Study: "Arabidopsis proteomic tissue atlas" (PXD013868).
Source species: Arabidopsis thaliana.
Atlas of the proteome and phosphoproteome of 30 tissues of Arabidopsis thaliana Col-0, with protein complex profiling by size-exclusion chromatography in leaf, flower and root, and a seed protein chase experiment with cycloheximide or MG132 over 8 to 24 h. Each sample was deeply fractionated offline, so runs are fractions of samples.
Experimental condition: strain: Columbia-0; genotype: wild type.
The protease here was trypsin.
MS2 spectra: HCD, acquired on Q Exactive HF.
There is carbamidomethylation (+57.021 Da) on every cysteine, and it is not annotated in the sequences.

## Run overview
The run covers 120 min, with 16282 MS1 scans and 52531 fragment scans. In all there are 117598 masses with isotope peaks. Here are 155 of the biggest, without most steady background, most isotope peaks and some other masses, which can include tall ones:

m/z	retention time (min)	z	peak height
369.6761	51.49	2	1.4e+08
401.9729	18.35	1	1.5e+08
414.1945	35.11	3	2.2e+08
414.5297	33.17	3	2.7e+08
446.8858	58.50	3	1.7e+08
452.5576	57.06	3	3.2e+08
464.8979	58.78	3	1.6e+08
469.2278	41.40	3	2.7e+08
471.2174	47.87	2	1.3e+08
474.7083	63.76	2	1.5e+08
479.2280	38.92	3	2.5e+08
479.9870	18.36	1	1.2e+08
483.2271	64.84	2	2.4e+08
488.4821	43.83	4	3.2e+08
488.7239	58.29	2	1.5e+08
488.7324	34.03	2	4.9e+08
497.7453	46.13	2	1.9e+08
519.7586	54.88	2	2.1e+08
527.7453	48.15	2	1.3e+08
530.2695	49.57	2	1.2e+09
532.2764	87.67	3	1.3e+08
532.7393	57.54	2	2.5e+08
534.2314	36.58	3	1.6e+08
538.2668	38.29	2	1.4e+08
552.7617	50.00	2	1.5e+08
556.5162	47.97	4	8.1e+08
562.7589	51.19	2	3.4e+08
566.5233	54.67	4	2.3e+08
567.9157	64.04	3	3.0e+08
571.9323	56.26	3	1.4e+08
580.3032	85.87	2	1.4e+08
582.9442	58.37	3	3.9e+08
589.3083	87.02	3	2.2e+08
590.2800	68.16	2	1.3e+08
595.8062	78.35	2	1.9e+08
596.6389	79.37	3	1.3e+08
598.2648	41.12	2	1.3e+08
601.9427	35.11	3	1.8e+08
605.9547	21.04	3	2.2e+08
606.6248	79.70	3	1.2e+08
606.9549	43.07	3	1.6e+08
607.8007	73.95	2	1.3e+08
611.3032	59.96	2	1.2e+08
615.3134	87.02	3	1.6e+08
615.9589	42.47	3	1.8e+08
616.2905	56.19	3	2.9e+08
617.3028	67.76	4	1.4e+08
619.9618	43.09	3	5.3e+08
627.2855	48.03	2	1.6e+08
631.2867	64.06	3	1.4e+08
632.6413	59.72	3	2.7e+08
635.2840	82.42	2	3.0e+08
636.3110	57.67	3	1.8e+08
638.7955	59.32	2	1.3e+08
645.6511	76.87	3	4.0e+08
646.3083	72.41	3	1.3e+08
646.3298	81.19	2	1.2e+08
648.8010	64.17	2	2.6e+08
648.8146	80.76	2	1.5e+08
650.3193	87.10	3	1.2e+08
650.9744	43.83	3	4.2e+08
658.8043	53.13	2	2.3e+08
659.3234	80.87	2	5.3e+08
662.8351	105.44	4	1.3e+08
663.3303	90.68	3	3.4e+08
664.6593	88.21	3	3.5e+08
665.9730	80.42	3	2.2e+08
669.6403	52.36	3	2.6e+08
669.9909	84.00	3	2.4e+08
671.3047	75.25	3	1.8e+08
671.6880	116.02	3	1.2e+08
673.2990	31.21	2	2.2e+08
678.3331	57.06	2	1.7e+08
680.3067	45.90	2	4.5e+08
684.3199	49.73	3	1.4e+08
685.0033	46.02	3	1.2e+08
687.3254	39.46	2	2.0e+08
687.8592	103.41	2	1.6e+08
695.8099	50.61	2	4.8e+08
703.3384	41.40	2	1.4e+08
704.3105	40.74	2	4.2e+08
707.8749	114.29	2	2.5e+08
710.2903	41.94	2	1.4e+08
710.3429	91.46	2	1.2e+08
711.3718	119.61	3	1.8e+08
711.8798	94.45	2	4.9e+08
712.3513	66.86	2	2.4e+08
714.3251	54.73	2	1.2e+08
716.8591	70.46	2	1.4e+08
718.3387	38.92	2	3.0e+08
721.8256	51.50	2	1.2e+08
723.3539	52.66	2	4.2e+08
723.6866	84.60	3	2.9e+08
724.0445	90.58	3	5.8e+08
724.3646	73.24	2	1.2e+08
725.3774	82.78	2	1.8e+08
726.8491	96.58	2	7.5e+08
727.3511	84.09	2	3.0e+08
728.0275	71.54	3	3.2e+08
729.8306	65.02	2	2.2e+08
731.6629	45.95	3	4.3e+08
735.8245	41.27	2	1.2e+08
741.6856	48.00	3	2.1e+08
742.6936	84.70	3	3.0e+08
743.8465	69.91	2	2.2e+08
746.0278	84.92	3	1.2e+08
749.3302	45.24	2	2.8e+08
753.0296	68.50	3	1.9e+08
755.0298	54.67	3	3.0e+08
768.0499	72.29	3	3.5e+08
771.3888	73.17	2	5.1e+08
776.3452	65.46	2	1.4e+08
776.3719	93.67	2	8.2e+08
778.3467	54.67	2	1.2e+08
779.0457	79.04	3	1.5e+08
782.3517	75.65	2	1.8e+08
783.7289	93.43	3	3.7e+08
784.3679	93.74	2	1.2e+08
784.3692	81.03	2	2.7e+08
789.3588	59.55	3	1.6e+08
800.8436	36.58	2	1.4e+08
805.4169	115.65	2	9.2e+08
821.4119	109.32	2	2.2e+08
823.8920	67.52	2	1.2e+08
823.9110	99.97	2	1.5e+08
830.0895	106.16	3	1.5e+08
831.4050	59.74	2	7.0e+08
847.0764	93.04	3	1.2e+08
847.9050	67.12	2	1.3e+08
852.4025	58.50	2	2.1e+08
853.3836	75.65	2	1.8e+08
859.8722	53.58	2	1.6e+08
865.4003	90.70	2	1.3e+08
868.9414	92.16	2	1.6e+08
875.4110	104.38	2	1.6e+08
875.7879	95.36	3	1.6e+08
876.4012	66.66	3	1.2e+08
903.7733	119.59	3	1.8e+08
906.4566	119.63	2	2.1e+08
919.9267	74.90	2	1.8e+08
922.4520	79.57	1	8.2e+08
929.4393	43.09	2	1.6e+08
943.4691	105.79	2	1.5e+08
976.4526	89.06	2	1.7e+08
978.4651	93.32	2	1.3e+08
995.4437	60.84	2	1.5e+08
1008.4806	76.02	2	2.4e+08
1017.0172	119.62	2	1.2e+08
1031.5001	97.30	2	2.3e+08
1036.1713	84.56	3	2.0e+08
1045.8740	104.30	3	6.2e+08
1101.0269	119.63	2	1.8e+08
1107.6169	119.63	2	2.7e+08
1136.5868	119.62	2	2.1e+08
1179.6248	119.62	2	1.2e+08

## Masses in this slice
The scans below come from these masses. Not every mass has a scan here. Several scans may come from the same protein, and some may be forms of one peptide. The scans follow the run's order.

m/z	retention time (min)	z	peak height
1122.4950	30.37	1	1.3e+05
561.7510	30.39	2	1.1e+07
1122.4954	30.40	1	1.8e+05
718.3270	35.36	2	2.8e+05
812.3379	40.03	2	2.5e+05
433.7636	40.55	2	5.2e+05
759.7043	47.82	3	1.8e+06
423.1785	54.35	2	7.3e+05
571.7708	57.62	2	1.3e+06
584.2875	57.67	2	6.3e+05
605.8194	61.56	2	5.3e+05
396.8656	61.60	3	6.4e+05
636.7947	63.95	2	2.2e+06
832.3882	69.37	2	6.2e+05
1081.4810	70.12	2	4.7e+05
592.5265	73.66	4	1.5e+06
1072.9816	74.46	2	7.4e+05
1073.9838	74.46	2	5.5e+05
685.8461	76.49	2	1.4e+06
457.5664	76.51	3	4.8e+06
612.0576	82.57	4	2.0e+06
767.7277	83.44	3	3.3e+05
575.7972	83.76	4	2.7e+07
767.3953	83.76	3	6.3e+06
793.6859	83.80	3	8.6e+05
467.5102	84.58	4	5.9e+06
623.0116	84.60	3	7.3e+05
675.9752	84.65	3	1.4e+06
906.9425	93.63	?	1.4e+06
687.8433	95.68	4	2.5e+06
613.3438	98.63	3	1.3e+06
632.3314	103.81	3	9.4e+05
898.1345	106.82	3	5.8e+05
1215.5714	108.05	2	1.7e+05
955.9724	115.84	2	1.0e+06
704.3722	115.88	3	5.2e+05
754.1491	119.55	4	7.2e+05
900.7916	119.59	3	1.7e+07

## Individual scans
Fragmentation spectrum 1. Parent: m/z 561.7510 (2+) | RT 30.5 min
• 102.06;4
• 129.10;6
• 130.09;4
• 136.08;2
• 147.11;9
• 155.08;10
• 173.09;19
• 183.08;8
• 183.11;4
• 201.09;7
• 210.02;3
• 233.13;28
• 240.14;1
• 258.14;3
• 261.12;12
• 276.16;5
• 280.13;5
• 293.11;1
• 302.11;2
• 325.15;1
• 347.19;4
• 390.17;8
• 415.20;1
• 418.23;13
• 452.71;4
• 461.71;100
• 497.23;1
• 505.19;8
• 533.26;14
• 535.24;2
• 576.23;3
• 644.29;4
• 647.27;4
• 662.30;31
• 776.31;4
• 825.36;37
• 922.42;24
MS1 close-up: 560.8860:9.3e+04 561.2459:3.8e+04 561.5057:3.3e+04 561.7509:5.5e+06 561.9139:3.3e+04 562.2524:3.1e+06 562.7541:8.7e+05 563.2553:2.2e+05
Match: EAPYEDAAEK [99%]
Assigned peaks: 102.06 [a(1)]; 129.10 [y(1)-H2O]; 130.09 [y(1)-NH3]; 136.08 [immonium Y]; 147.11 [y(1)]; 173.09 [a(2)]; 183.08 [b(2)-H2O]; 201.09 [b(2)]; 233.13 [PY-CO internal]; 258.14 [y(2)-H2O]; 261.12 [PY internal]; 276.16 [y(2)]; 280.13 [b(3)-H2O]; 293.11 [YE internal]; 347.19 [y(3)]; 390.17 [PYE internal]; 418.23 [y(4)]; 452.71 [y(8)-H2O²⁺]; 461.71 [y(8)²⁺]; 497.23 [y(9)²⁺]; 505.19 [PYED internal]; 533.26 [y(5)]; 576.23 [PYEDA internal]; 644.29 [y(6)-H2O]; 647.27 [PYEDAA internal]; 662.30 [y(6)]; 776.31 [b(7)]; 825.36 [y(7)]; 922.42 [y(8)]

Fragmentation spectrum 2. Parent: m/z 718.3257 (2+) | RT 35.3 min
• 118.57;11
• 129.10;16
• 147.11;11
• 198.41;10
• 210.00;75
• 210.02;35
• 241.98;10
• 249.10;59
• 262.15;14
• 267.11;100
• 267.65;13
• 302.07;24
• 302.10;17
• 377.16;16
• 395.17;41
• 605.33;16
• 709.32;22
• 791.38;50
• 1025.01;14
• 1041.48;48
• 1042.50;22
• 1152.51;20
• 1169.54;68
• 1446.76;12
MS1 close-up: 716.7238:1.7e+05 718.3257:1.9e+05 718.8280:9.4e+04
Match: EHQSYGELTESR [90%]
Assigned peaks: 249.10 [b(2)-H2O]; 262.15 [y(2)]; 267.11 [b(2)]; 377.16 [b(3)-H2O]; 395.17 [b(3)]; 605.33 [y(5)]; 709.32 [parent-H2O²⁺]; 791.38 [y(7)]; 1041.48 [y(9)]; 1152.51 [y(10)-NH3]; 1169.54 [y(10)]

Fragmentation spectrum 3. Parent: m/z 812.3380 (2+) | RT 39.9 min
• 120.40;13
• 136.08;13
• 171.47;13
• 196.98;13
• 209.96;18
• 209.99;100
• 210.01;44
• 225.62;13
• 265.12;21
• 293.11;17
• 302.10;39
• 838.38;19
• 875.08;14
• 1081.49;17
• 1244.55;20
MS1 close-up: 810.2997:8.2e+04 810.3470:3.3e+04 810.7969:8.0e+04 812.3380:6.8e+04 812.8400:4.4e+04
Match: YESYDQSGGNGYQR [90%]
Assigned peaks: 136.08 [immonium Y]; 265.12 [a(2)]; 293.11 [b(2)]; 838.38 [y(8)]; 1081.49 [y(10)]; 1244.55 [y(11)]

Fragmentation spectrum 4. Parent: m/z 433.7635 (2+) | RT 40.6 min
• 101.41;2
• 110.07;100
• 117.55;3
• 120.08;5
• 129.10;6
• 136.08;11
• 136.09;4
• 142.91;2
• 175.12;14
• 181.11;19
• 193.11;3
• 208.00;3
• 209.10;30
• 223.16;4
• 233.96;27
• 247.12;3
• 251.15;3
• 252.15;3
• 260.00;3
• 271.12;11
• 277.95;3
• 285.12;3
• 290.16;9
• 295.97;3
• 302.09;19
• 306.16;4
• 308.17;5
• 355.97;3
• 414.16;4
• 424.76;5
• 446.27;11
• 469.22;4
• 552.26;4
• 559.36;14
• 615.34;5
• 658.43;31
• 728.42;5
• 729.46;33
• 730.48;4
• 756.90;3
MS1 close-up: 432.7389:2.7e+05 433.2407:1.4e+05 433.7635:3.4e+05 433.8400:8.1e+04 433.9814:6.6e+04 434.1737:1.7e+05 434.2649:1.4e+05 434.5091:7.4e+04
Match: HAVLGLTR [98%]
Assigned peaks: 110.07 [immonium H]; 175.12 [y(1)]; 181.11 [a(2)]; 209.10 [b(2)]; 290.16 [b(3)-H2O]; 308.17 [b(3)]; 424.76 [parent-H2O²⁺]; 446.27 [y(4)]; 559.36 [y(5)]; 658.43 [y(6)]; 729.46 [y(7)]

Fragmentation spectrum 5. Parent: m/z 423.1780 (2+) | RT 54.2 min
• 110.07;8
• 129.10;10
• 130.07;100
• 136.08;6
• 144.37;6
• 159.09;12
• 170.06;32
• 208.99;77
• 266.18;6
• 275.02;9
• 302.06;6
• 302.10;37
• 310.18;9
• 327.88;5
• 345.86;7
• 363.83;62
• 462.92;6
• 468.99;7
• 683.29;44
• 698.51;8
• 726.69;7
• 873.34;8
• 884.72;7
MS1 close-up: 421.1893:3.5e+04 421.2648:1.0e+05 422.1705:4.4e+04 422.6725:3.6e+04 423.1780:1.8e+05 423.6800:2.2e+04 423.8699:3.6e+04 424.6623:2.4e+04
Match: no reliable match

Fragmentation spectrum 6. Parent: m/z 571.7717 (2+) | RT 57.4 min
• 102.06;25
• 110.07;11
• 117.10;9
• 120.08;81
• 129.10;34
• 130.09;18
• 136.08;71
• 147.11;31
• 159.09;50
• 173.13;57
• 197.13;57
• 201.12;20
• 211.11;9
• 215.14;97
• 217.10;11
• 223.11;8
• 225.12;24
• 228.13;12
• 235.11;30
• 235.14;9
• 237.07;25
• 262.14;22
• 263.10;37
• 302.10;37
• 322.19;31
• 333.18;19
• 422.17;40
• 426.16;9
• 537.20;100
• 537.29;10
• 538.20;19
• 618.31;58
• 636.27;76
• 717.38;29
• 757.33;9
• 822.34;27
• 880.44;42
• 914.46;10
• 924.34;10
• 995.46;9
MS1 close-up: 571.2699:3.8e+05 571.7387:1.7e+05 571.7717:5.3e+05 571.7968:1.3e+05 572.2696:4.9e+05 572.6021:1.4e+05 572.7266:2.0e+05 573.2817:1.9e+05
Match: FDYVGEVGEK [99%]
Assigned peaks: 102.06 [immonium E]; 120.08 [immonium F]; 129.10 [y(1)-H2O]; 130.09 [y(1)-NH3]; 136.08 [immonium Y]; 147.11 [y(1)]; 235.11 [a(2)]; 263.10 [b(2)]; 333.18 [y(3)]; 426.16 [b(3)]; 618.31 [y(6)]; 717.38 [y(7)]; 880.44 [y(8)]; 995.46 [y(9)]

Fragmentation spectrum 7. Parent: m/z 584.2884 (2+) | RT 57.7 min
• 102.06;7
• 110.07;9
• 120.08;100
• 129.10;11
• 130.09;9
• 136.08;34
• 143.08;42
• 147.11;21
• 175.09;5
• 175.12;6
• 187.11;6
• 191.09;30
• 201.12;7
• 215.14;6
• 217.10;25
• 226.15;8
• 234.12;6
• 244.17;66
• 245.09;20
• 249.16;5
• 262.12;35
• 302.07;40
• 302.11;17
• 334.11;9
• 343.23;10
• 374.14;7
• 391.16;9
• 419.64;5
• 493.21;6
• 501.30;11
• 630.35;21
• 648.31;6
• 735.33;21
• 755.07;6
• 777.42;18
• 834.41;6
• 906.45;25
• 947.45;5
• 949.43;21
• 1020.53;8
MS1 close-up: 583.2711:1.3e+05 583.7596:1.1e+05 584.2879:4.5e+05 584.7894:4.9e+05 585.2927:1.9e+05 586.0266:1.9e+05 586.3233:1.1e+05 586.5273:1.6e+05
Match: FNEFEGTVPK [99%]
Assigned peaks: 102.06 [immonium E]; 120.08 [immonium F]; 129.10 [y(1)-H2O]; 130.09 [y(1)-NH3]; 147.11 [y(1)]; 201.12 [TV internal]; 226.15 [y(2)-H2O]; 234.12 [a(2)]; 244.17 [y(2)]; 245.09 [b(2)-NH3]; 262.12 [b(2)]; 343.23 [y(3)]; 374.14 [b(3)-NH3]; 391.16 [b(3)]; 501.30 [y(5)]; 630.35 [y(6)]; 777.42 [y(7)]; 906.45 [y(8)]

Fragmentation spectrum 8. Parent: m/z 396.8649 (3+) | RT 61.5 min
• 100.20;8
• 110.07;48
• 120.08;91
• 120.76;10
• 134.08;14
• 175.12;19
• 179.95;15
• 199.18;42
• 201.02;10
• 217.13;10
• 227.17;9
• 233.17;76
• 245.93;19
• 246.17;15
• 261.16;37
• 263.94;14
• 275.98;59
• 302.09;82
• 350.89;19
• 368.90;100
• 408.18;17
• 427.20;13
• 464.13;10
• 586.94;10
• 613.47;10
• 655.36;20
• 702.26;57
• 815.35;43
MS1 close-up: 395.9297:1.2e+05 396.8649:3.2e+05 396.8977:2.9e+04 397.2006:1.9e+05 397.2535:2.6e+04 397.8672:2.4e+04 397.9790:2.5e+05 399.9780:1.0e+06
Match: IFILCDHDR [99%]
Assigned peaks: 110.07 [immonium H]; 120.08 [immonium F]; 175.12 [y(1)]; 199.18 [IL-CO internal]; 227.17 [IL internal]; 233.17 [a(2)]; 261.16 [b(2)]; 408.18 [y(6)²⁺]; 427.20 [y(3)]; 702.26 [y(5)]; 815.35 [y(6)]

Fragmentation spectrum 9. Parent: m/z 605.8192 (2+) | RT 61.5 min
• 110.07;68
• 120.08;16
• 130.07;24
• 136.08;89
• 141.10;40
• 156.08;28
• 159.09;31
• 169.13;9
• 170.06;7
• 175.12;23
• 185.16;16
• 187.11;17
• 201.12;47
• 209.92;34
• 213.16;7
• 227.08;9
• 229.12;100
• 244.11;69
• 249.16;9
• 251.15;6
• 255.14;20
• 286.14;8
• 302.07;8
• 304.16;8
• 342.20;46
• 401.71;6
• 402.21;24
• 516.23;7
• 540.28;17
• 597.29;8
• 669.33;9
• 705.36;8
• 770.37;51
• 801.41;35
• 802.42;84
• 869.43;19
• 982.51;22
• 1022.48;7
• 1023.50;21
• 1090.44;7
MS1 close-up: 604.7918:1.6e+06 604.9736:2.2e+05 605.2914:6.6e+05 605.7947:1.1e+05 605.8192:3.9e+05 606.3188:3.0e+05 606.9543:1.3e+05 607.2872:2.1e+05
Match: VELVTEGEVVH [99%]
Assigned peaks: 110.07 [immonium H]; 156.08 [y(1)]; 185.16 [LV-CO internal]; 201.12 [a(2)]; 213.16 [LV internal]; 229.12 [b(2)]; 255.14 [y(2)]; 342.20 [b(3)]; 540.28 [y(5)]; 669.33 [y(6)]; 770.37 [y(7)]; 869.43 [y(8)]; 982.51 [y(9)]

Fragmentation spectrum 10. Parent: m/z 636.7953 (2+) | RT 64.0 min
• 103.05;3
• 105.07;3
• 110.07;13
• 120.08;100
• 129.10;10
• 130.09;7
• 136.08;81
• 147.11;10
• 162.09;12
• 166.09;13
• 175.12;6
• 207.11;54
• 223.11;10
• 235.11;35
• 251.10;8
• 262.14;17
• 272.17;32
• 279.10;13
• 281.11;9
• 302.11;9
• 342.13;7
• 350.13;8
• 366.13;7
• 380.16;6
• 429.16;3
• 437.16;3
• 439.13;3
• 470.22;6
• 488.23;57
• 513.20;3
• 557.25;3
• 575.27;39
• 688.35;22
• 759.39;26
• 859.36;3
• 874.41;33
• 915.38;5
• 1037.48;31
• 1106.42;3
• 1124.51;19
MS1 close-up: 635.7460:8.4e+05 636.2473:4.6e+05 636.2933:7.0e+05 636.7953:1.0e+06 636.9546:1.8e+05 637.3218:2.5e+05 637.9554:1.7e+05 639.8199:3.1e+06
Match: FSYDALSPEDK with an M+1 precursor [99%]
Assigned peaks: 120.08 [immonium F]; 129.10 [y(1)-H2O]; 130.09 [y(1)-NH3]; 136.08 [immonium Y]; 147.11 [y(1)]; 207.11 [a(2)]; 223.11 [SY-CO internal]; 235.11 [b(2)]; 251.10 [SY internal]; 262.14 [y(2)]; 279.10 [YD internal]; 342.13 [PED internal]; 350.13 [YDA internal]; 366.13 [SYD internal]; 380.16 [b(3)-H2O]; 429.16 [SPED internal]; 437.16 [SYDA internal]; 470.22 [y(4)-H2O]; 488.23 [y(4)]; 513.20 [b(4)]; 557.25 [y(5)-H2O]; 575.27 [y(5)]; 688.35 [y(6)]; 759.39 [y(7)]; 874.41 [y(8)]; 1037.48 [y(9)]; 1124.51 [y(10)]

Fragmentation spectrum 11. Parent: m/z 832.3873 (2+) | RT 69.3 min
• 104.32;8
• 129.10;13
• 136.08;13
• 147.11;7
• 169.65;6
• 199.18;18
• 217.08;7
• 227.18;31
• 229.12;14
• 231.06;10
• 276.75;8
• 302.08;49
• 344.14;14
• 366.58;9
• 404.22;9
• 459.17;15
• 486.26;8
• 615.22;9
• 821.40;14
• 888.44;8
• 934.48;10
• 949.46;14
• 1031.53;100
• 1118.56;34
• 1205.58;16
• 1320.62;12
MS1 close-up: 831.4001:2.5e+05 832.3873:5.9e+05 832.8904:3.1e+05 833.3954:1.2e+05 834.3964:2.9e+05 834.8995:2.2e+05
Match: DDLDSSPISIQ(+0.98)ESTR [90%]
Assigned peaks: 229.12 [DL internal]; 231.06 [b(2)]; 344.14 [b(3)]; 459.17 [b(4)]; 615.22 [b(6)-H2O]; 821.40 [y(7)]; 934.48 [y(8)]; 1031.53 [y(9)]; 1118.56 [y(10)]; 1320.62 [y(12)]

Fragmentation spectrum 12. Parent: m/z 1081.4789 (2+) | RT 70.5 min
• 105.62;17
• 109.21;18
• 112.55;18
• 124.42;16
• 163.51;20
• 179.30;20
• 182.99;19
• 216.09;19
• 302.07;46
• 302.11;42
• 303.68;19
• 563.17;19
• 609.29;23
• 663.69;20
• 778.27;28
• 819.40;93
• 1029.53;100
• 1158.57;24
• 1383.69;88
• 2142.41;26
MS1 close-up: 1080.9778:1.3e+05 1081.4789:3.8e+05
Match: TNM(+15.99)AGDGDPQEPLPEGFVDR with an M+1 precursor [90%]
Assigned peaks: 216.09 [b(2)]; 778.27 [b(8)]; 819.40 [y(7)]; 1029.53 [y(9)]; 1158.57 [y(10)]; 1383.69 [y(12)]

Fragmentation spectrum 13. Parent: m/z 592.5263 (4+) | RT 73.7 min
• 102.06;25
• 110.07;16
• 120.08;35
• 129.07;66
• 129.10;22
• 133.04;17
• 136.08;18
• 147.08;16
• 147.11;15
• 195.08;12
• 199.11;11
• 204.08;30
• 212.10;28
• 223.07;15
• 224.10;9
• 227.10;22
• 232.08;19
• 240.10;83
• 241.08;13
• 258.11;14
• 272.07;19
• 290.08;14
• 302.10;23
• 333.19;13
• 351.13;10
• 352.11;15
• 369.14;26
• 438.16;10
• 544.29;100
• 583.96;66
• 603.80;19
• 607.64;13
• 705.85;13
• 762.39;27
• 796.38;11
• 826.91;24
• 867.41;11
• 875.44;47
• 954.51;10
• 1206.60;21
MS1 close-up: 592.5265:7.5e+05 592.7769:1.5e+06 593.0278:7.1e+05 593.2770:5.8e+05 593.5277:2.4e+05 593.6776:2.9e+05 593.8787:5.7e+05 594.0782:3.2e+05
Match: EQECAPELFRVPDHDPNWK [99%]
Assigned peaks: 102.06 [a(1)]; 110.07 [immonium H]; 120.08 [immonium F]; 129.10 [y(1)-H2O]; 133.04 [immonium C(cam)]; 147.11 [y(1)]; 199.11 [PE-CO internal]; 204.08 [CA-CO internal]; 212.10 [PN internal]; 227.10 [PE internal]; 232.08 [CA internal]; 240.10 [b(2)-H2O]; 241.08 [b(2)-NH3]; 258.11 [b(2)]; 272.07 [EC-H2O internal]; 290.08 [EC internal]; 333.19 [y(2)]; 369.14 [b(3)-H2O]; 544.29 [y(4)]; 583.96 [y(14)³⁺]; 607.64 [y(15)³⁺]; 705.85 [y(11)²⁺]; 762.39 [y(12)²⁺]; 796.38 [y(6)]; 826.91 [y(13)²⁺]; 875.44 [y(14)²⁺]

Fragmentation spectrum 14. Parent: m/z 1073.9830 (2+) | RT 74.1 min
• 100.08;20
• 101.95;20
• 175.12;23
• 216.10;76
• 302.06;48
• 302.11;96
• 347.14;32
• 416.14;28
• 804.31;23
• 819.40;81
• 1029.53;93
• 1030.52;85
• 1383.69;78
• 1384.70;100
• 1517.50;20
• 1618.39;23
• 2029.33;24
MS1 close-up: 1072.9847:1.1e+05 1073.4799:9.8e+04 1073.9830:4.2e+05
Match: TNMAGDGDPQEPLPEGFVDR with an M+2 precursor [90%]
Assigned peaks: 175.12 [y(1)]; 216.10 [b(2)]; 347.14 [b(3)]; 819.40 [y(7)]; 1029.53 [y(9)]; 1383.69 [y(12)]; 1384.70 [y(12) 13C]

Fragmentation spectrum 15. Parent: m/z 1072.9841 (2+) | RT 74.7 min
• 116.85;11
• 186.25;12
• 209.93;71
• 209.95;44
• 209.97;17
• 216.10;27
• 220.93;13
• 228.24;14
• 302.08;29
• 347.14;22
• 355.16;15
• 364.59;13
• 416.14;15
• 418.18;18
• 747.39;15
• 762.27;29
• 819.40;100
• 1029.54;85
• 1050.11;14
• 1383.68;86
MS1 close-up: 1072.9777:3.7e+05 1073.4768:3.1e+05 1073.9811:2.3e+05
Match: TNMAGDGDPQEPLPEGFVDR [90%]
Assigned peaks: 216.10 [b(2)]; 347.14 [b(3)]; 355.16 [PQE internal]; 418.18 [b(4)]; 762.27 [b(8)]; 819.40 [y(7)]; 1029.54 [y(9)]; 1383.68 [y(12)]

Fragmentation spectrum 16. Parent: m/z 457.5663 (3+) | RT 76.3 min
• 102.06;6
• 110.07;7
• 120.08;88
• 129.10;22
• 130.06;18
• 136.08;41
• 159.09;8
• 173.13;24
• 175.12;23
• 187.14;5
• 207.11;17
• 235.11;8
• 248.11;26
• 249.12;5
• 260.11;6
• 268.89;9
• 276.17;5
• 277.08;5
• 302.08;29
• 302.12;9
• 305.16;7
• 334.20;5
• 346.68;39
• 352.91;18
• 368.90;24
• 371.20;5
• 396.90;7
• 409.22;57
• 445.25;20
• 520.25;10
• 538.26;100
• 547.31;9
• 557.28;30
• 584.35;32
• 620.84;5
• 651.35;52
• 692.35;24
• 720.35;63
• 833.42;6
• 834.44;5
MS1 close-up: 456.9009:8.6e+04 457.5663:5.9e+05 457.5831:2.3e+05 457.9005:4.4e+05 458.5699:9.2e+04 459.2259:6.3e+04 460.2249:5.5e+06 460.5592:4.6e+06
Match: VRDWYLESFR [99%]
Assigned peaks: 102.06 [immonium E]; 120.08 [b(2)-NH3²⁺]; 136.08 [immonium Y]; 159.09 [immonium W]; 175.12 [y(1)]; 207.11 [SF-CO internal]; 235.11 [SF internal]; 305.16 [y(2)-NH3]; 371.20 [b(3)]; 409.22 [y(3)]; 520.25 [y(4)-H2O]; 538.26 [y(4)]; 557.28 [b(4)]; 651.35 [y(5)]; 692.35 [a(5)]; 720.35 [b(5)]; 833.42 [b(6)]

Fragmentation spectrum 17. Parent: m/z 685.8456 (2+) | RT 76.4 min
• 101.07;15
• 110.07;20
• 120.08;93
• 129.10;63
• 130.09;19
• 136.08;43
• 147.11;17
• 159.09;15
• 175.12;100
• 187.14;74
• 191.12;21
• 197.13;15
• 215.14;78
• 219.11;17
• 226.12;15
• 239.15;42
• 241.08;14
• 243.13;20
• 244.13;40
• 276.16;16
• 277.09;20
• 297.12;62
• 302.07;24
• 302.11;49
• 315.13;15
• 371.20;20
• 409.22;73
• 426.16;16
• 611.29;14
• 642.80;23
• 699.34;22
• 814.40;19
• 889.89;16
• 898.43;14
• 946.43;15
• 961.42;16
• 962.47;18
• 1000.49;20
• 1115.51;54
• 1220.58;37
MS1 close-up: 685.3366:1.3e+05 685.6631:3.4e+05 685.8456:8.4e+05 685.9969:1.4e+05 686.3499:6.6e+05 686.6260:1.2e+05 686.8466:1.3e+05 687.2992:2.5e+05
The same neutral mass as scan 16, at another charge and at about the same time. Shared peaks include scan 16's b(3), y(1) and y(3).
Match: VRDWYLESFR [99%]
Assigned peaks: 120.08 [immonium F]; 136.08 [immonium Y]; 159.09 [immonium W]; 175.12 [y(1)]; 239.15 [b(2)-NH3]; 371.20 [b(3)]; 409.22 [y(3)]; 814.40 [y(6)]; 962.47 [b(7)]; 1000.49 [y(7)]; 1115.51 [y(8)]

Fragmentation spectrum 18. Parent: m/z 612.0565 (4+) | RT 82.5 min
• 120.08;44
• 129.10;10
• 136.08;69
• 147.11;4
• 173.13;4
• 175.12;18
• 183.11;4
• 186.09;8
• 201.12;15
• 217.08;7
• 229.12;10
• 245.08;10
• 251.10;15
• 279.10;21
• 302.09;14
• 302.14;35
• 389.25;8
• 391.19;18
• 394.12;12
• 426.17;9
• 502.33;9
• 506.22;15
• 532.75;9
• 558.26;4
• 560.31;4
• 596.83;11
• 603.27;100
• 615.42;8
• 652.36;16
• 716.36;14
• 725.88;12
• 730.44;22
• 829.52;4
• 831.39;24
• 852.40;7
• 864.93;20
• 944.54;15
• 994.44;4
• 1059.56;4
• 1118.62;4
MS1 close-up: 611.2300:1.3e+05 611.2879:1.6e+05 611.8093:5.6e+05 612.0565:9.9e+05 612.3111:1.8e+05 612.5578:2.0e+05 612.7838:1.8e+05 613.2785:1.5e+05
Match: KRLEYLESVGQFYDLPDSER with an M+1 precursor [90%]
Assigned peaks: 120.08 [immonium F]; 136.08 [immonium Y]; 175.12 [y(1)]; 186.09 [GQ internal]; 201.12 [DL-CO internal]; 217.08 [ES internal]; 229.12 [DL internal]; 251.10 [YD-CO internal]; 279.10 [YD internal]; 302.14 [y(5)²⁺]; 391.19 [y(3)]; 426.17 [FYD internal]; 506.22 [y(4)]; 603.27 [y(5)]; 652.36 [b(11)²⁺]; 716.36 [y(6)]; 725.88 [b(12)²⁺]; 831.39 [y(7)]; 864.93 [b(14)²⁺]; 994.44 [y(8)]; 1118.62 [b(9)]

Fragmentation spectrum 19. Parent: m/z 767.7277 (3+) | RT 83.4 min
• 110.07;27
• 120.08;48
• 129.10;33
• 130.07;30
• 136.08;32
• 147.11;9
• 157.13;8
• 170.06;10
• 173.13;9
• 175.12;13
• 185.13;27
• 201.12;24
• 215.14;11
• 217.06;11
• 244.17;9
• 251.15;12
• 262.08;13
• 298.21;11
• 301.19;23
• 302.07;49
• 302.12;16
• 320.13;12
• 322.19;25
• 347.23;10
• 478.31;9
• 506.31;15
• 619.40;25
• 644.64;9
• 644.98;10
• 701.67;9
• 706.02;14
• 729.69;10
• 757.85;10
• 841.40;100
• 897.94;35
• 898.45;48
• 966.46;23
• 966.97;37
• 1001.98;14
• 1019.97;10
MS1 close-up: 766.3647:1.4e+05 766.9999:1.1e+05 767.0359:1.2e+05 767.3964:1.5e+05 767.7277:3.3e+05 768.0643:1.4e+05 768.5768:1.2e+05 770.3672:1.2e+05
Match: LALAHLPEEERTEDAFVGFR with an M+1 precursor [90%]
Assigned peaks: 110.07 [immonium H]; 120.08 [immonium F]; 157.13 [a(2)]; 175.12 [y(1)]; 185.13 [b(2)]; 251.15 [HL internal]; 298.21 [b(3)]; 322.19 [y(2)]; 478.31 [a(5)]; 506.31 [b(5)]; 619.40 [b(6)]; 706.02 [y(18)³⁺]; 841.40 [y(14)²⁺]; 897.94 [y(15)²⁺]; 898.45 [y(15)²⁺ 13C]; 966.46 [y(16)²⁺]; 966.97 [y(16)²⁺ 13C]; 1001.98 [y(17)²⁺]

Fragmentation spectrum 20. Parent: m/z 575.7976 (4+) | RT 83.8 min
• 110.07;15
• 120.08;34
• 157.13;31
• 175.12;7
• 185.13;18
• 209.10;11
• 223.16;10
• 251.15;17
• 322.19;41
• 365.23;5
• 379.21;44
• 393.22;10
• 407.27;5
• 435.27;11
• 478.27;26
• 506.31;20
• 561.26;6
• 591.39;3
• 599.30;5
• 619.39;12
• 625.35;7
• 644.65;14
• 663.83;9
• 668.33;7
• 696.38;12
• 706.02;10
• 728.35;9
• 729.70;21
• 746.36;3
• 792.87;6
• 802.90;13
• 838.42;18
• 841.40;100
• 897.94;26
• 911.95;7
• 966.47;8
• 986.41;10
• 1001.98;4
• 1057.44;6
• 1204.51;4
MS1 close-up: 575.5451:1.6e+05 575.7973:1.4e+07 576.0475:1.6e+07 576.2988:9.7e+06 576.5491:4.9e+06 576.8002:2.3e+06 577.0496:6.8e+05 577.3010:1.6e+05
Match: LALAHLPEEERTEDAFVGFR [99%]
Assigned peaks: 110.07 [immonium H]; 120.08 [immonium F]; 157.13 [a(2)]; 175.12 [y(1)]; 185.13 [b(2)]; 209.10 [AH internal]; 223.16 [HL-CO internal]; 251.15 [HL internal]; 322.19 [y(2)]; 379.21 [y(3)]; 393.22 [ALAH internal]; 435.27 [LAHL internal]; 506.31 [b(5)]; 561.26 [y(14)³⁺]; 591.39 [a(6)]; 599.30 [y(10)²⁺]; 619.39 [b(6)]; 625.35 [y(5)]; 644.65 [y(16)³⁺]; 663.83 [y(11)²⁺]; 668.33 [y(17)³⁺]; 696.38 [y(6)]; 706.02 [y(18)³⁺]; 728.35 [y(12)²⁺]; 729.70 [y(19)³⁺]; 792.87 [y(13)²⁺]; 802.90 [b(14)²⁺]; 838.42 [b(15)²⁺]; 841.40 [y(14)²⁺]; 897.94 [y(15)²⁺]; 911.95 [b(16)²⁺]; 966.47 [y(16)²⁺]; 1001.98 [y(17)²⁺]

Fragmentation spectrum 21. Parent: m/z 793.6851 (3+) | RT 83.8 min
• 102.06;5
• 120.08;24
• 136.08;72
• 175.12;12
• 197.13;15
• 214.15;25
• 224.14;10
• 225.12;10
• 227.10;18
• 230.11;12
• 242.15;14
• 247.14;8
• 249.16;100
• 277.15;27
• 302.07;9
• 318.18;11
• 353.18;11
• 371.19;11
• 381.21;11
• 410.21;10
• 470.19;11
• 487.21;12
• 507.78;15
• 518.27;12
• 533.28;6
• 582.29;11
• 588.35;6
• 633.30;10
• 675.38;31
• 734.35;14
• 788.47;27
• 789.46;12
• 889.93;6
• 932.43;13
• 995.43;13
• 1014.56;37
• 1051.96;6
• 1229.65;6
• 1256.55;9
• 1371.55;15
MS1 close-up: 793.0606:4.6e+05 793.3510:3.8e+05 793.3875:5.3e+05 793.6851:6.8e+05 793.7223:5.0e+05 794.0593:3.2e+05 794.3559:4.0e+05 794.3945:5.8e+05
Match: YISGDNLMIDGGFTCTN(+0.98)HSFK with an M+1 precursor [60%]
Assigned peaks: 120.08 [immonium F]; 136.08 [immonium Y]; 249.16 [a(2)]; 277.15 [b(2)]; 381.21 [y(3)]; 518.27 [y(4)]; 633.30 [y(5)]; 734.35 [y(6)]; 995.43 [y(8)]; 1256.55 [y(11)]; 1371.55 [y(12)]

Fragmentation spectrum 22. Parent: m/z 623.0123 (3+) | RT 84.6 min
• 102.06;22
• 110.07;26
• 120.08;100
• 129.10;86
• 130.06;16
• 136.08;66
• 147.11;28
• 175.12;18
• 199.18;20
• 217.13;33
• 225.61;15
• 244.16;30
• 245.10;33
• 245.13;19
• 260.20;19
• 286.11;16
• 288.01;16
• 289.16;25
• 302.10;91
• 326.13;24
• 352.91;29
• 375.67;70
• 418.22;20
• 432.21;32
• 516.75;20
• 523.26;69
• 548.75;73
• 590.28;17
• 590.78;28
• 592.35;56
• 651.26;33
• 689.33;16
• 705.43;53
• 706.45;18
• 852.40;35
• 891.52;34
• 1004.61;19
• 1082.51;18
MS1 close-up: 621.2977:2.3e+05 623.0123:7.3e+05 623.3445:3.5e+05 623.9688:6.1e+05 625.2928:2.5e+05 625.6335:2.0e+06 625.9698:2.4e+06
Match: DHFNHVILSVLGYKPK [99%]
Assigned peaks: 110.07 [immonium H]; 120.08 [immonium F]; 129.10 [y(1)-H2O]; 136.08 [immonium Y]; 147.11 [y(1)]; 244.16 [y(2)]; 326.13 [b(5)²⁺]; 375.67 [b(6)²⁺]; 432.21 [b(7)²⁺]; 523.26 [b(9)-H2O²⁺]; 592.35 [y(5)]; 651.26 [b(5)]; 705.43 [y(6)]; 891.52 [y(8)]; 1004.61 [y(9)]

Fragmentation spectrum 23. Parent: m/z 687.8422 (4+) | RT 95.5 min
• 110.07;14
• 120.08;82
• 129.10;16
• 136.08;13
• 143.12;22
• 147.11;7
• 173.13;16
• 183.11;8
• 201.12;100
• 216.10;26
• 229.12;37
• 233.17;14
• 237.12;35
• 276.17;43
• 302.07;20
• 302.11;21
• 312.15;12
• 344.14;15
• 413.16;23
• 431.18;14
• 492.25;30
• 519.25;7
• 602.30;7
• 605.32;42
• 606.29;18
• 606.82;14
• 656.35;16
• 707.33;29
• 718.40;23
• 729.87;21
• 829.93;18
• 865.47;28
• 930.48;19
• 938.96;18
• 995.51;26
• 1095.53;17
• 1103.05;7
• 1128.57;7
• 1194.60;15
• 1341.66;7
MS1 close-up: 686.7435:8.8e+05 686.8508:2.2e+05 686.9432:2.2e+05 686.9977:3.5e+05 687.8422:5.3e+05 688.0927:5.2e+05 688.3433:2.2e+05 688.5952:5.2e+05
Match: DLDSISQLW(+31.99)SLM(+15.99)VSRPVDSSLSHK [40%]
Assigned peaks: 110.07 [immonium H]; 129.10 [y(1)-H2O]; 147.11 [y(1)]; 201.12 [a(2)]; 229.12 [b(2)]; 312.15 [PVD internal]; 344.14 [b(3)]; 413.16 [b(4)-H2O]; 431.18 [b(4)]; 606.82 [y(11)²⁺]; 656.35 [y(12)²⁺]; 729.87 [y(13)²⁺]; 829.93 [y(15)²⁺]; 938.96 [b(16)²⁺]; 995.51 [y(17)²⁺]; 1103.05 [y(19)²⁺]

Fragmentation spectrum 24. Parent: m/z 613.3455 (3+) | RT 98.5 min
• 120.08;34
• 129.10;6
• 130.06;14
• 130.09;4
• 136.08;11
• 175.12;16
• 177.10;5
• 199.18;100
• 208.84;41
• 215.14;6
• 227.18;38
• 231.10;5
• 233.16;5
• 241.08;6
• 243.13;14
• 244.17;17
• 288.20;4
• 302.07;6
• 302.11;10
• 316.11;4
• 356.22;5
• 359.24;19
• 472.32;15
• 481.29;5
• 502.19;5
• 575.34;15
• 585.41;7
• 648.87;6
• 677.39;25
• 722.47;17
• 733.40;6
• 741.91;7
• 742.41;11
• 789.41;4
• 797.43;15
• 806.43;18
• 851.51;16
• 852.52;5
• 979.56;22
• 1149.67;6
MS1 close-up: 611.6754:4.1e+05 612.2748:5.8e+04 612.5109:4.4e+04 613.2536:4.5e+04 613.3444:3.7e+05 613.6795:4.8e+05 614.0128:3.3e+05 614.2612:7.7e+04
Match: LLEEGFGLQEHLLALR [99%]
Assigned peaks: 120.08 [immonium F]; 175.12 [y(1)]; 199.18 [a(2)]; 215.14 [LE-CO internal]; 227.18 [b(2)]; 243.13 [LE internal]; 288.20 [y(2)]; 316.11 [EEG internal]; 356.22 [b(3)]; 359.24 [y(3)]; 472.32 [y(4)]; 481.29 [y(8)-H2O²⁺]; 575.34 [y(10)²⁺]; 585.41 [y(5)]; 648.87 [y(11)²⁺]; 677.39 [y(12)²⁺]; 722.47 [y(6)]; 741.91 [y(13)²⁺]; 742.41 [y(13)²⁺ 13C]; 797.43 [y(14)-H2O²⁺]; 806.43 [y(14)²⁺]; 851.51 [y(7)]; 979.56 [y(8)]; 1149.67 [y(10)]

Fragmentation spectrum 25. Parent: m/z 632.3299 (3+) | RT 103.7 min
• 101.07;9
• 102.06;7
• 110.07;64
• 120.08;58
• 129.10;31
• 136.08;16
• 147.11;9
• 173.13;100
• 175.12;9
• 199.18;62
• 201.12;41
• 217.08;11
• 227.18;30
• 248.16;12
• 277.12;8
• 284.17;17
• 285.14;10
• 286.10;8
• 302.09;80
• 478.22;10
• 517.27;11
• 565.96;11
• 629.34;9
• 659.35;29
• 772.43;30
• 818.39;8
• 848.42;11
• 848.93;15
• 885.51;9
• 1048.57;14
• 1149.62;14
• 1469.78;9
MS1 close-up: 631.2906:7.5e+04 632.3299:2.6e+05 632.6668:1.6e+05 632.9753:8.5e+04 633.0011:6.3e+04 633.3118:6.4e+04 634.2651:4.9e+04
Match: LLDTSSETYILDFIHK [99%]
Assigned peaks: 102.06 [immonium E]; 110.07 [immonium H]; 120.08 [immonium F]; 129.10 [y(1)-H2O]; 136.08 [immonium Y]; 147.11 [y(1)]; 199.18 [a(2)]; 217.08 [DT internal]; 227.18 [b(2)]; 284.17 [y(2)]; 659.35 [y(5)]; 772.43 [y(6)]; 885.51 [y(7)]; 1048.57 [y(8)]; 1149.62 [y(9)]

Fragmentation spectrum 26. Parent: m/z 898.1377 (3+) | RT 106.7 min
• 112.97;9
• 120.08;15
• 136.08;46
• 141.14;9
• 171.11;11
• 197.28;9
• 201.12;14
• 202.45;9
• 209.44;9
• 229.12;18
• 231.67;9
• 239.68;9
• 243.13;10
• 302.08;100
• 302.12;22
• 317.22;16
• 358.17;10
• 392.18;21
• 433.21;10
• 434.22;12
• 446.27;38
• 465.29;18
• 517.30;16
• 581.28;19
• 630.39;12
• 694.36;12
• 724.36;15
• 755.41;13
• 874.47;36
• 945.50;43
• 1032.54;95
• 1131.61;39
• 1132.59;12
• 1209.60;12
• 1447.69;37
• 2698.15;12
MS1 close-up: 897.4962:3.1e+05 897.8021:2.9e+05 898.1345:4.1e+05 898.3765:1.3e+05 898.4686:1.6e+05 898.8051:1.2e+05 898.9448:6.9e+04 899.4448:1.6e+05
Match: LDYVADGDRVTLEIVSADEIATAVR with an M+1 precursor [90%]
Assigned peaks: 136.08 [immonium Y]; 171.11 [VA internal]; 201.12 [a(2)]; 229.12 [b(2)]; 243.13 [LE internal]; 392.18 [b(3)]; 446.27 [y(4)]; 517.30 [y(5)]; 630.39 [y(6)]; 724.36 [b(13)²⁺]; 874.47 [y(8)]; 945.50 [y(9)]; 1032.54 [y(10)]; 1131.61 [y(11)]; 1209.60 [b(23)²⁺]; 1447.69 [b(13)]

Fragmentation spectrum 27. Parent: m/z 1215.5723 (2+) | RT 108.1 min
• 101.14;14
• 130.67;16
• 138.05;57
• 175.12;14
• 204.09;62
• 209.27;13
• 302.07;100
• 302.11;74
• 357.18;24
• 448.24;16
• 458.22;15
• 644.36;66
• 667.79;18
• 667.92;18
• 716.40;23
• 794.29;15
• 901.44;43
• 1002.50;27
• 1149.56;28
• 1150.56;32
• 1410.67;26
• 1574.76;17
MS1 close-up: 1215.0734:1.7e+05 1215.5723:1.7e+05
Match: LENFTYSYNFFTGEAPVCLR with an M+2 precursor [90%]
Assigned peaks: 175.12 [y(1)]; 357.18 [b(3)]; 448.24 [y(3)]; 644.36 [y(5)]; 901.44 [y(8)]; 1002.50 [y(9)]; 1149.56 [y(10)]; 1150.56 [y(10) 13C]; 1410.67 [y(12)]

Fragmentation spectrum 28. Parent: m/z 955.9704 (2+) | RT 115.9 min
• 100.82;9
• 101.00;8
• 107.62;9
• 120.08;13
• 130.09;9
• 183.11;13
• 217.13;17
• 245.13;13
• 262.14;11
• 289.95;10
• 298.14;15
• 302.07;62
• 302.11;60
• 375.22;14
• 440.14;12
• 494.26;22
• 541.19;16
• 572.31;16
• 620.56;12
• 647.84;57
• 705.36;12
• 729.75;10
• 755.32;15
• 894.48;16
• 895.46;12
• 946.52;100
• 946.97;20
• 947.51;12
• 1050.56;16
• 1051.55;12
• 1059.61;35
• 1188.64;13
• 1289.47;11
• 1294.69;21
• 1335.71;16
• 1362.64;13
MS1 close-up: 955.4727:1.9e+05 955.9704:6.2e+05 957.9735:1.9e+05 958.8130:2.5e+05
Match: QDSSGTFELPLDFVIDK [90%]
Assigned peaks: 120.08 [immonium F]; 130.09 [y(1)-NH3]; 262.14 [y(2)]; 375.22 [y(3)]; 572.31 [PLDFV internal]; 946.52 [y(8)]; 946.97 [parent-H2O²⁺]; 1059.61 [y(9)]; 1188.64 [y(10)]; 1335.71 [y(11)]

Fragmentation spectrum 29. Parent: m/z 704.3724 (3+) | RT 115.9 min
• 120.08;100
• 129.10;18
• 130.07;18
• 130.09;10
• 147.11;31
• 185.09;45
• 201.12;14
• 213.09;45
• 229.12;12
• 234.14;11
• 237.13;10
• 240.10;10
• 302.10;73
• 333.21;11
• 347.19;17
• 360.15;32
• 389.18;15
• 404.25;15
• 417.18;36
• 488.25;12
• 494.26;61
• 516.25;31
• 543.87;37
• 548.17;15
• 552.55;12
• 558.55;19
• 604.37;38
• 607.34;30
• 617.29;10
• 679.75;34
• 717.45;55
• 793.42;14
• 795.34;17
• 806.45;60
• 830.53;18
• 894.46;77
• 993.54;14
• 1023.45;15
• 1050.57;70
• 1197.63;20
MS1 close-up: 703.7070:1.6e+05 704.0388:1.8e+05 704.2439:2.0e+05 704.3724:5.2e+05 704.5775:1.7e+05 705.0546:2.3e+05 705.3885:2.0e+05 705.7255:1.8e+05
Match: VHNWEEVEQQILSLAVSK with an M+2 precursor [98%]
Assigned peaks: 129.10 [y(1)-H2O]; 130.09 [y(1)-NH3]; 147.11 [y(1)]; 234.14 [y(2)]; 237.13 [b(2)]; 333.21 [y(3)]; 404.25 [y(4)]; 604.37 [y(6)]; 717.45 [y(7)]; 795.34 [b(6)]; 830.53 [y(8)]; 1023.45 [b(8)]

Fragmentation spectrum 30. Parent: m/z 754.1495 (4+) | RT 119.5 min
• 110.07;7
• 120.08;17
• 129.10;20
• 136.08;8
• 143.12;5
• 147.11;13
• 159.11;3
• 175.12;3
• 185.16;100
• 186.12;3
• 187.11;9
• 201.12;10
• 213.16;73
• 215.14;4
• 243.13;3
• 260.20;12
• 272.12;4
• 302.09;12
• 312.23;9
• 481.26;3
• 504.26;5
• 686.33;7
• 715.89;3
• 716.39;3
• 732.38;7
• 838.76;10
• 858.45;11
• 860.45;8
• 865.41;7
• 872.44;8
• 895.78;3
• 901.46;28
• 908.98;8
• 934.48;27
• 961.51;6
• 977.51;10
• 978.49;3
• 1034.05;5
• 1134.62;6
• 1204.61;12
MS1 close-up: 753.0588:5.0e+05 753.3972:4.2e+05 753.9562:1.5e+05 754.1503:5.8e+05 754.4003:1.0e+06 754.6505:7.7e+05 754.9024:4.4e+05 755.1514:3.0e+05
Match: LVVSTSCSLLHTAVDLINETKLDDEIK [99%]
Assigned peaks: 110.07 [immonium H]; 129.10 [y(1)-H2O]; 147.11 [y(1)]; 159.11 [VS-CO internal]; 185.16 [a(2)]; 187.11 [VS internal]; 201.12 [SL internal]; 213.16 [b(2)]; 215.14 [EI-CO internal]; 243.13 [EI internal]; 260.20 [y(2)]; 312.23 [b(3)]; 481.26 [y(8)²⁺]; 504.26 [y(4)]; 715.89 [y(12)²⁺]; 716.39 [y(12)²⁺ 13C]; 732.38 [y(6)]; 838.76 [y(22)³⁺]; 858.45 [y(15)²⁺]; 872.44 [y(23)³⁺]; 901.46 [y(24)³⁺]; 908.98 [y(16)²⁺]; 934.48 [y(25)³⁺]; 961.51 [y(8)]; 977.51 [y(17)²⁺]; 1034.05 [y(18)²⁺]; 1204.61 [y(10)]

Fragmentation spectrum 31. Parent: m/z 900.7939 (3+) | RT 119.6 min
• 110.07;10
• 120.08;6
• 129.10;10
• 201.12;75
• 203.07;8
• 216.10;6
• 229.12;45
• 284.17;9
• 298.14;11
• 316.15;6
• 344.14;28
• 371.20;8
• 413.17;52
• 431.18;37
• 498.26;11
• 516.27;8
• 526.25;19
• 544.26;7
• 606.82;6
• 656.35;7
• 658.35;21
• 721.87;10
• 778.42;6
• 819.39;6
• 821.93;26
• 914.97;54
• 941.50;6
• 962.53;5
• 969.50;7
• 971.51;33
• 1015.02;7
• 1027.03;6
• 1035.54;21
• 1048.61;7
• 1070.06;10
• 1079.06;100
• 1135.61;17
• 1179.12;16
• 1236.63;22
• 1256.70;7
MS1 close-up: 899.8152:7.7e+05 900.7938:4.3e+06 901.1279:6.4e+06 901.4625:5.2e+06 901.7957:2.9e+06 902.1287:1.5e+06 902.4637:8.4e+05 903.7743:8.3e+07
Match: DLDSISQLWSLMVSRPVDSSLSHK [99%]
Assigned peaks: 110.07 [immonium H]; 129.10 [y(1)-H2O]; 201.12 [a(2)]; 203.07 [DS internal]; 216.10 [SQ internal]; 229.12 [b(2)]; 284.17 [y(2)]; 316.15 [a(3)]; 344.14 [b(3)]; 371.20 [y(3)]; 413.17 [b(4)-H2O]; 431.18 [b(4)]; 516.27 [a(5)]; 526.25 [b(5)-H2O]; 544.26 [b(5)]; 606.82 [y(11)²⁺]; 656.35 [y(12)²⁺]; 658.35 [y(6)]; 721.87 [y(13)²⁺]; 778.42 [y(14)²⁺]; 821.93 [y(15)²⁺]; 914.97 [b(16)²⁺]; 969.50 [y(9)]; 971.51 [y(17)²⁺]; 1027.03 [y(18)-NH3²⁺]; 1035.54 [y(18)²⁺]; 1070.06 [y(19)-H2O²⁺]; 1079.06 [y(19)²⁺]; 1135.61 [y(20)²⁺]; 1179.12 [y(21)²⁺]; 1236.63 [y(22)²⁺]

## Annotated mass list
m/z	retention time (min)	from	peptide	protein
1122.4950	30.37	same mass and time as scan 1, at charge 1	EAPYEDAAEK	MIRO1
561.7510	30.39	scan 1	EAPYEDAAEK	MIRO1
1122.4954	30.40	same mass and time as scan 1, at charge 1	EAPYEDAAEK	MIRO1
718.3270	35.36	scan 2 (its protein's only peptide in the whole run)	EHQSYGELTESR	DRP3A (rests on one peptide)
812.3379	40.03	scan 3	YESYDQSGGNGYQR	hypothetical protein (A0A178W3A8)
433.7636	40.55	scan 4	HAVLGLTR	ABA2
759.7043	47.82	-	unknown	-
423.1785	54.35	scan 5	unknown	-
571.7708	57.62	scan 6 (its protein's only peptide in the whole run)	FDYVGEVGEK	hypothetical protein (A0A178W5Y2) (rests on one peptide)
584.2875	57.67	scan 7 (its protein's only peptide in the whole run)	FNEFEGTVPK	LRX3 (or a close relative) (rests on one peptide)
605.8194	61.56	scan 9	VELVTEGEVVH	hypothetical protein (A0A178W3A8)
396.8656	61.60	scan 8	IFILCDHDR	MIRO1
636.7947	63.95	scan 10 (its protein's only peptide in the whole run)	FSYDALSPEDK with an M+1 precursor	ADP-ribosyl cyclase/cyclic ADP-ribose hydrolase (A0A5S9Y9I7) (rests on one peptide)
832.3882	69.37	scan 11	DDLDSSPISIQ(+0.98)ESTR	MIRO1
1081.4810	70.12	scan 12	TNM(+15.99)AGDGDPQEPLPEGFVDR with an M+1 precursor	UGT71C5
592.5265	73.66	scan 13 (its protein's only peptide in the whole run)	EQECAPELFRVPDHDPNWK	At5g18200 (rests on one peptide)
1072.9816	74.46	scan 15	TNMAGDGDPQEPLPEGFVDR	UGT71C5
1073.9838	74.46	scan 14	TNMAGDGDPQEPLPEGFVDR with an M+2 precursor	UGT71C5
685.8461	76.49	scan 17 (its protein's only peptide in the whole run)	VRDWYLESFR	PDK (rests on one peptide)
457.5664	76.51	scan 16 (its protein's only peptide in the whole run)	VRDWYLESFR	PDK (rests on one peptide)
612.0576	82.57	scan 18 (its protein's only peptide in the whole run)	KRLEYLESVGQFYDLPDSER with an M+1 precursor	hypothetical protein (A0A178VNP5) (rests on one peptide)
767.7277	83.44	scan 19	LALAHLPEEERTEDAFVGFR with an M+1 precursor	ABA2
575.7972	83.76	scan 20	LALAHLPEEERTEDAFVGFR	ABA2
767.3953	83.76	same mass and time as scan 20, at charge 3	LALAHLPEEERTEDAFVGFR	ABA2
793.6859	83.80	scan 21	YISGDNLMIDGGFTCTN(+0.98)HSFK with an M+1 precursor (uncertain)	ABA2, if the peptide is right
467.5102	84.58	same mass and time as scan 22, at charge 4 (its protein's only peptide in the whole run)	DHFNHVILSVLGYKPK	TIF3D1 (rests on one peptide)
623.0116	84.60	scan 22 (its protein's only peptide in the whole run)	DHFNHVILSVLGYKPK	TIF3D1 (rests on one peptide)
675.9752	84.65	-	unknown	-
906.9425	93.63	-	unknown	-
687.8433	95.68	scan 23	DLDSISQLW(+31.99)SLM(+15.99)VSRPVDSSLSHK (only a guess)	hypothetical protein (A0A178W3A8), if the peptide is right
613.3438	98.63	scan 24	LLEEGFGLQEHLLALR	Indole-3-acetaldehyde oxidase (A0A7G2ESF9)
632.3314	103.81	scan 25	LLDTSSETYILDFIHK	UGT71C5
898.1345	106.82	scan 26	LDYVADGDRVTLEIVSADEIATAVR with an M+1 precursor	UGT71C5
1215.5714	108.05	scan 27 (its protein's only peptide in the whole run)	LENFTYSYNFFTGEAPVCLR with an M+2 precursor	LRX3 (or a close relative) (rests on one peptide)
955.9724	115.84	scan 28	QDSSGTFELPLDFVIDK	Indole-3-acetaldehyde oxidase (A0A7G2ESF9)
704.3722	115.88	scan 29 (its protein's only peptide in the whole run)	VHNWEEVEQQILSLAVSK with an M+2 precursor	Haloacid dehalogenase-like hydrolase (HAD) superfamily protein (A0A178V5K6) (rests on one peptide)
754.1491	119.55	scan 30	LVVSTSCSLLHTAVDLINETKLDDEIK	MS1
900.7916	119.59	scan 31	DLDSISQLWSLMVSRPVDSSLSHK	hypothetical protein (A0A178W3A8)

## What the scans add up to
- Scans 1, 8 and 11: 3 peptides of Mitochondrial Rho GTPase 1 (MIRO1, Q8RXF8). These scans cover residues 206-214, 358-367 and 548-562 of its 648 residues.
- Scans 3, 9 and 31: 3 peptides of hypothetical protein (At1g27090, A0A178W3A8). These scans cover residues 172-195, 303-313 and 373-386 of its 420 residues. Scan 23 may belong here too.
- Scans 4, 19 and 20: 2 peptides of Xanthoxin dehydrogenase (ABA2, Q9C826). These scans cover residues 178-185 and 210-229 of its 285 residues. Scan 21 may belong here too.
- Scans 7 and 27: 2 peptides of Leucine-rich repeat extensin-like protein 3 (LRX3, Q9T0K5). These scans cover residues 195-204 and 330-349 of its 760 residues. Each could also come from a close relative.
- Scans 12, 14, 15, 25 and 26: 3 peptides of UDP-glycosyltransferase 71C5 (UGT71C5, Q9FE68). These scans cover residues 80-95, 319-338 and 410-434 of its 480 residues.
- Scans 24 and 28: 2 peptides of Indole-3-acetaldehyde oxidase (AT9943_LOCUS12657, A0A7G2ESF9). These scans cover residues 313-329 and 349-364 of its 1965 residues.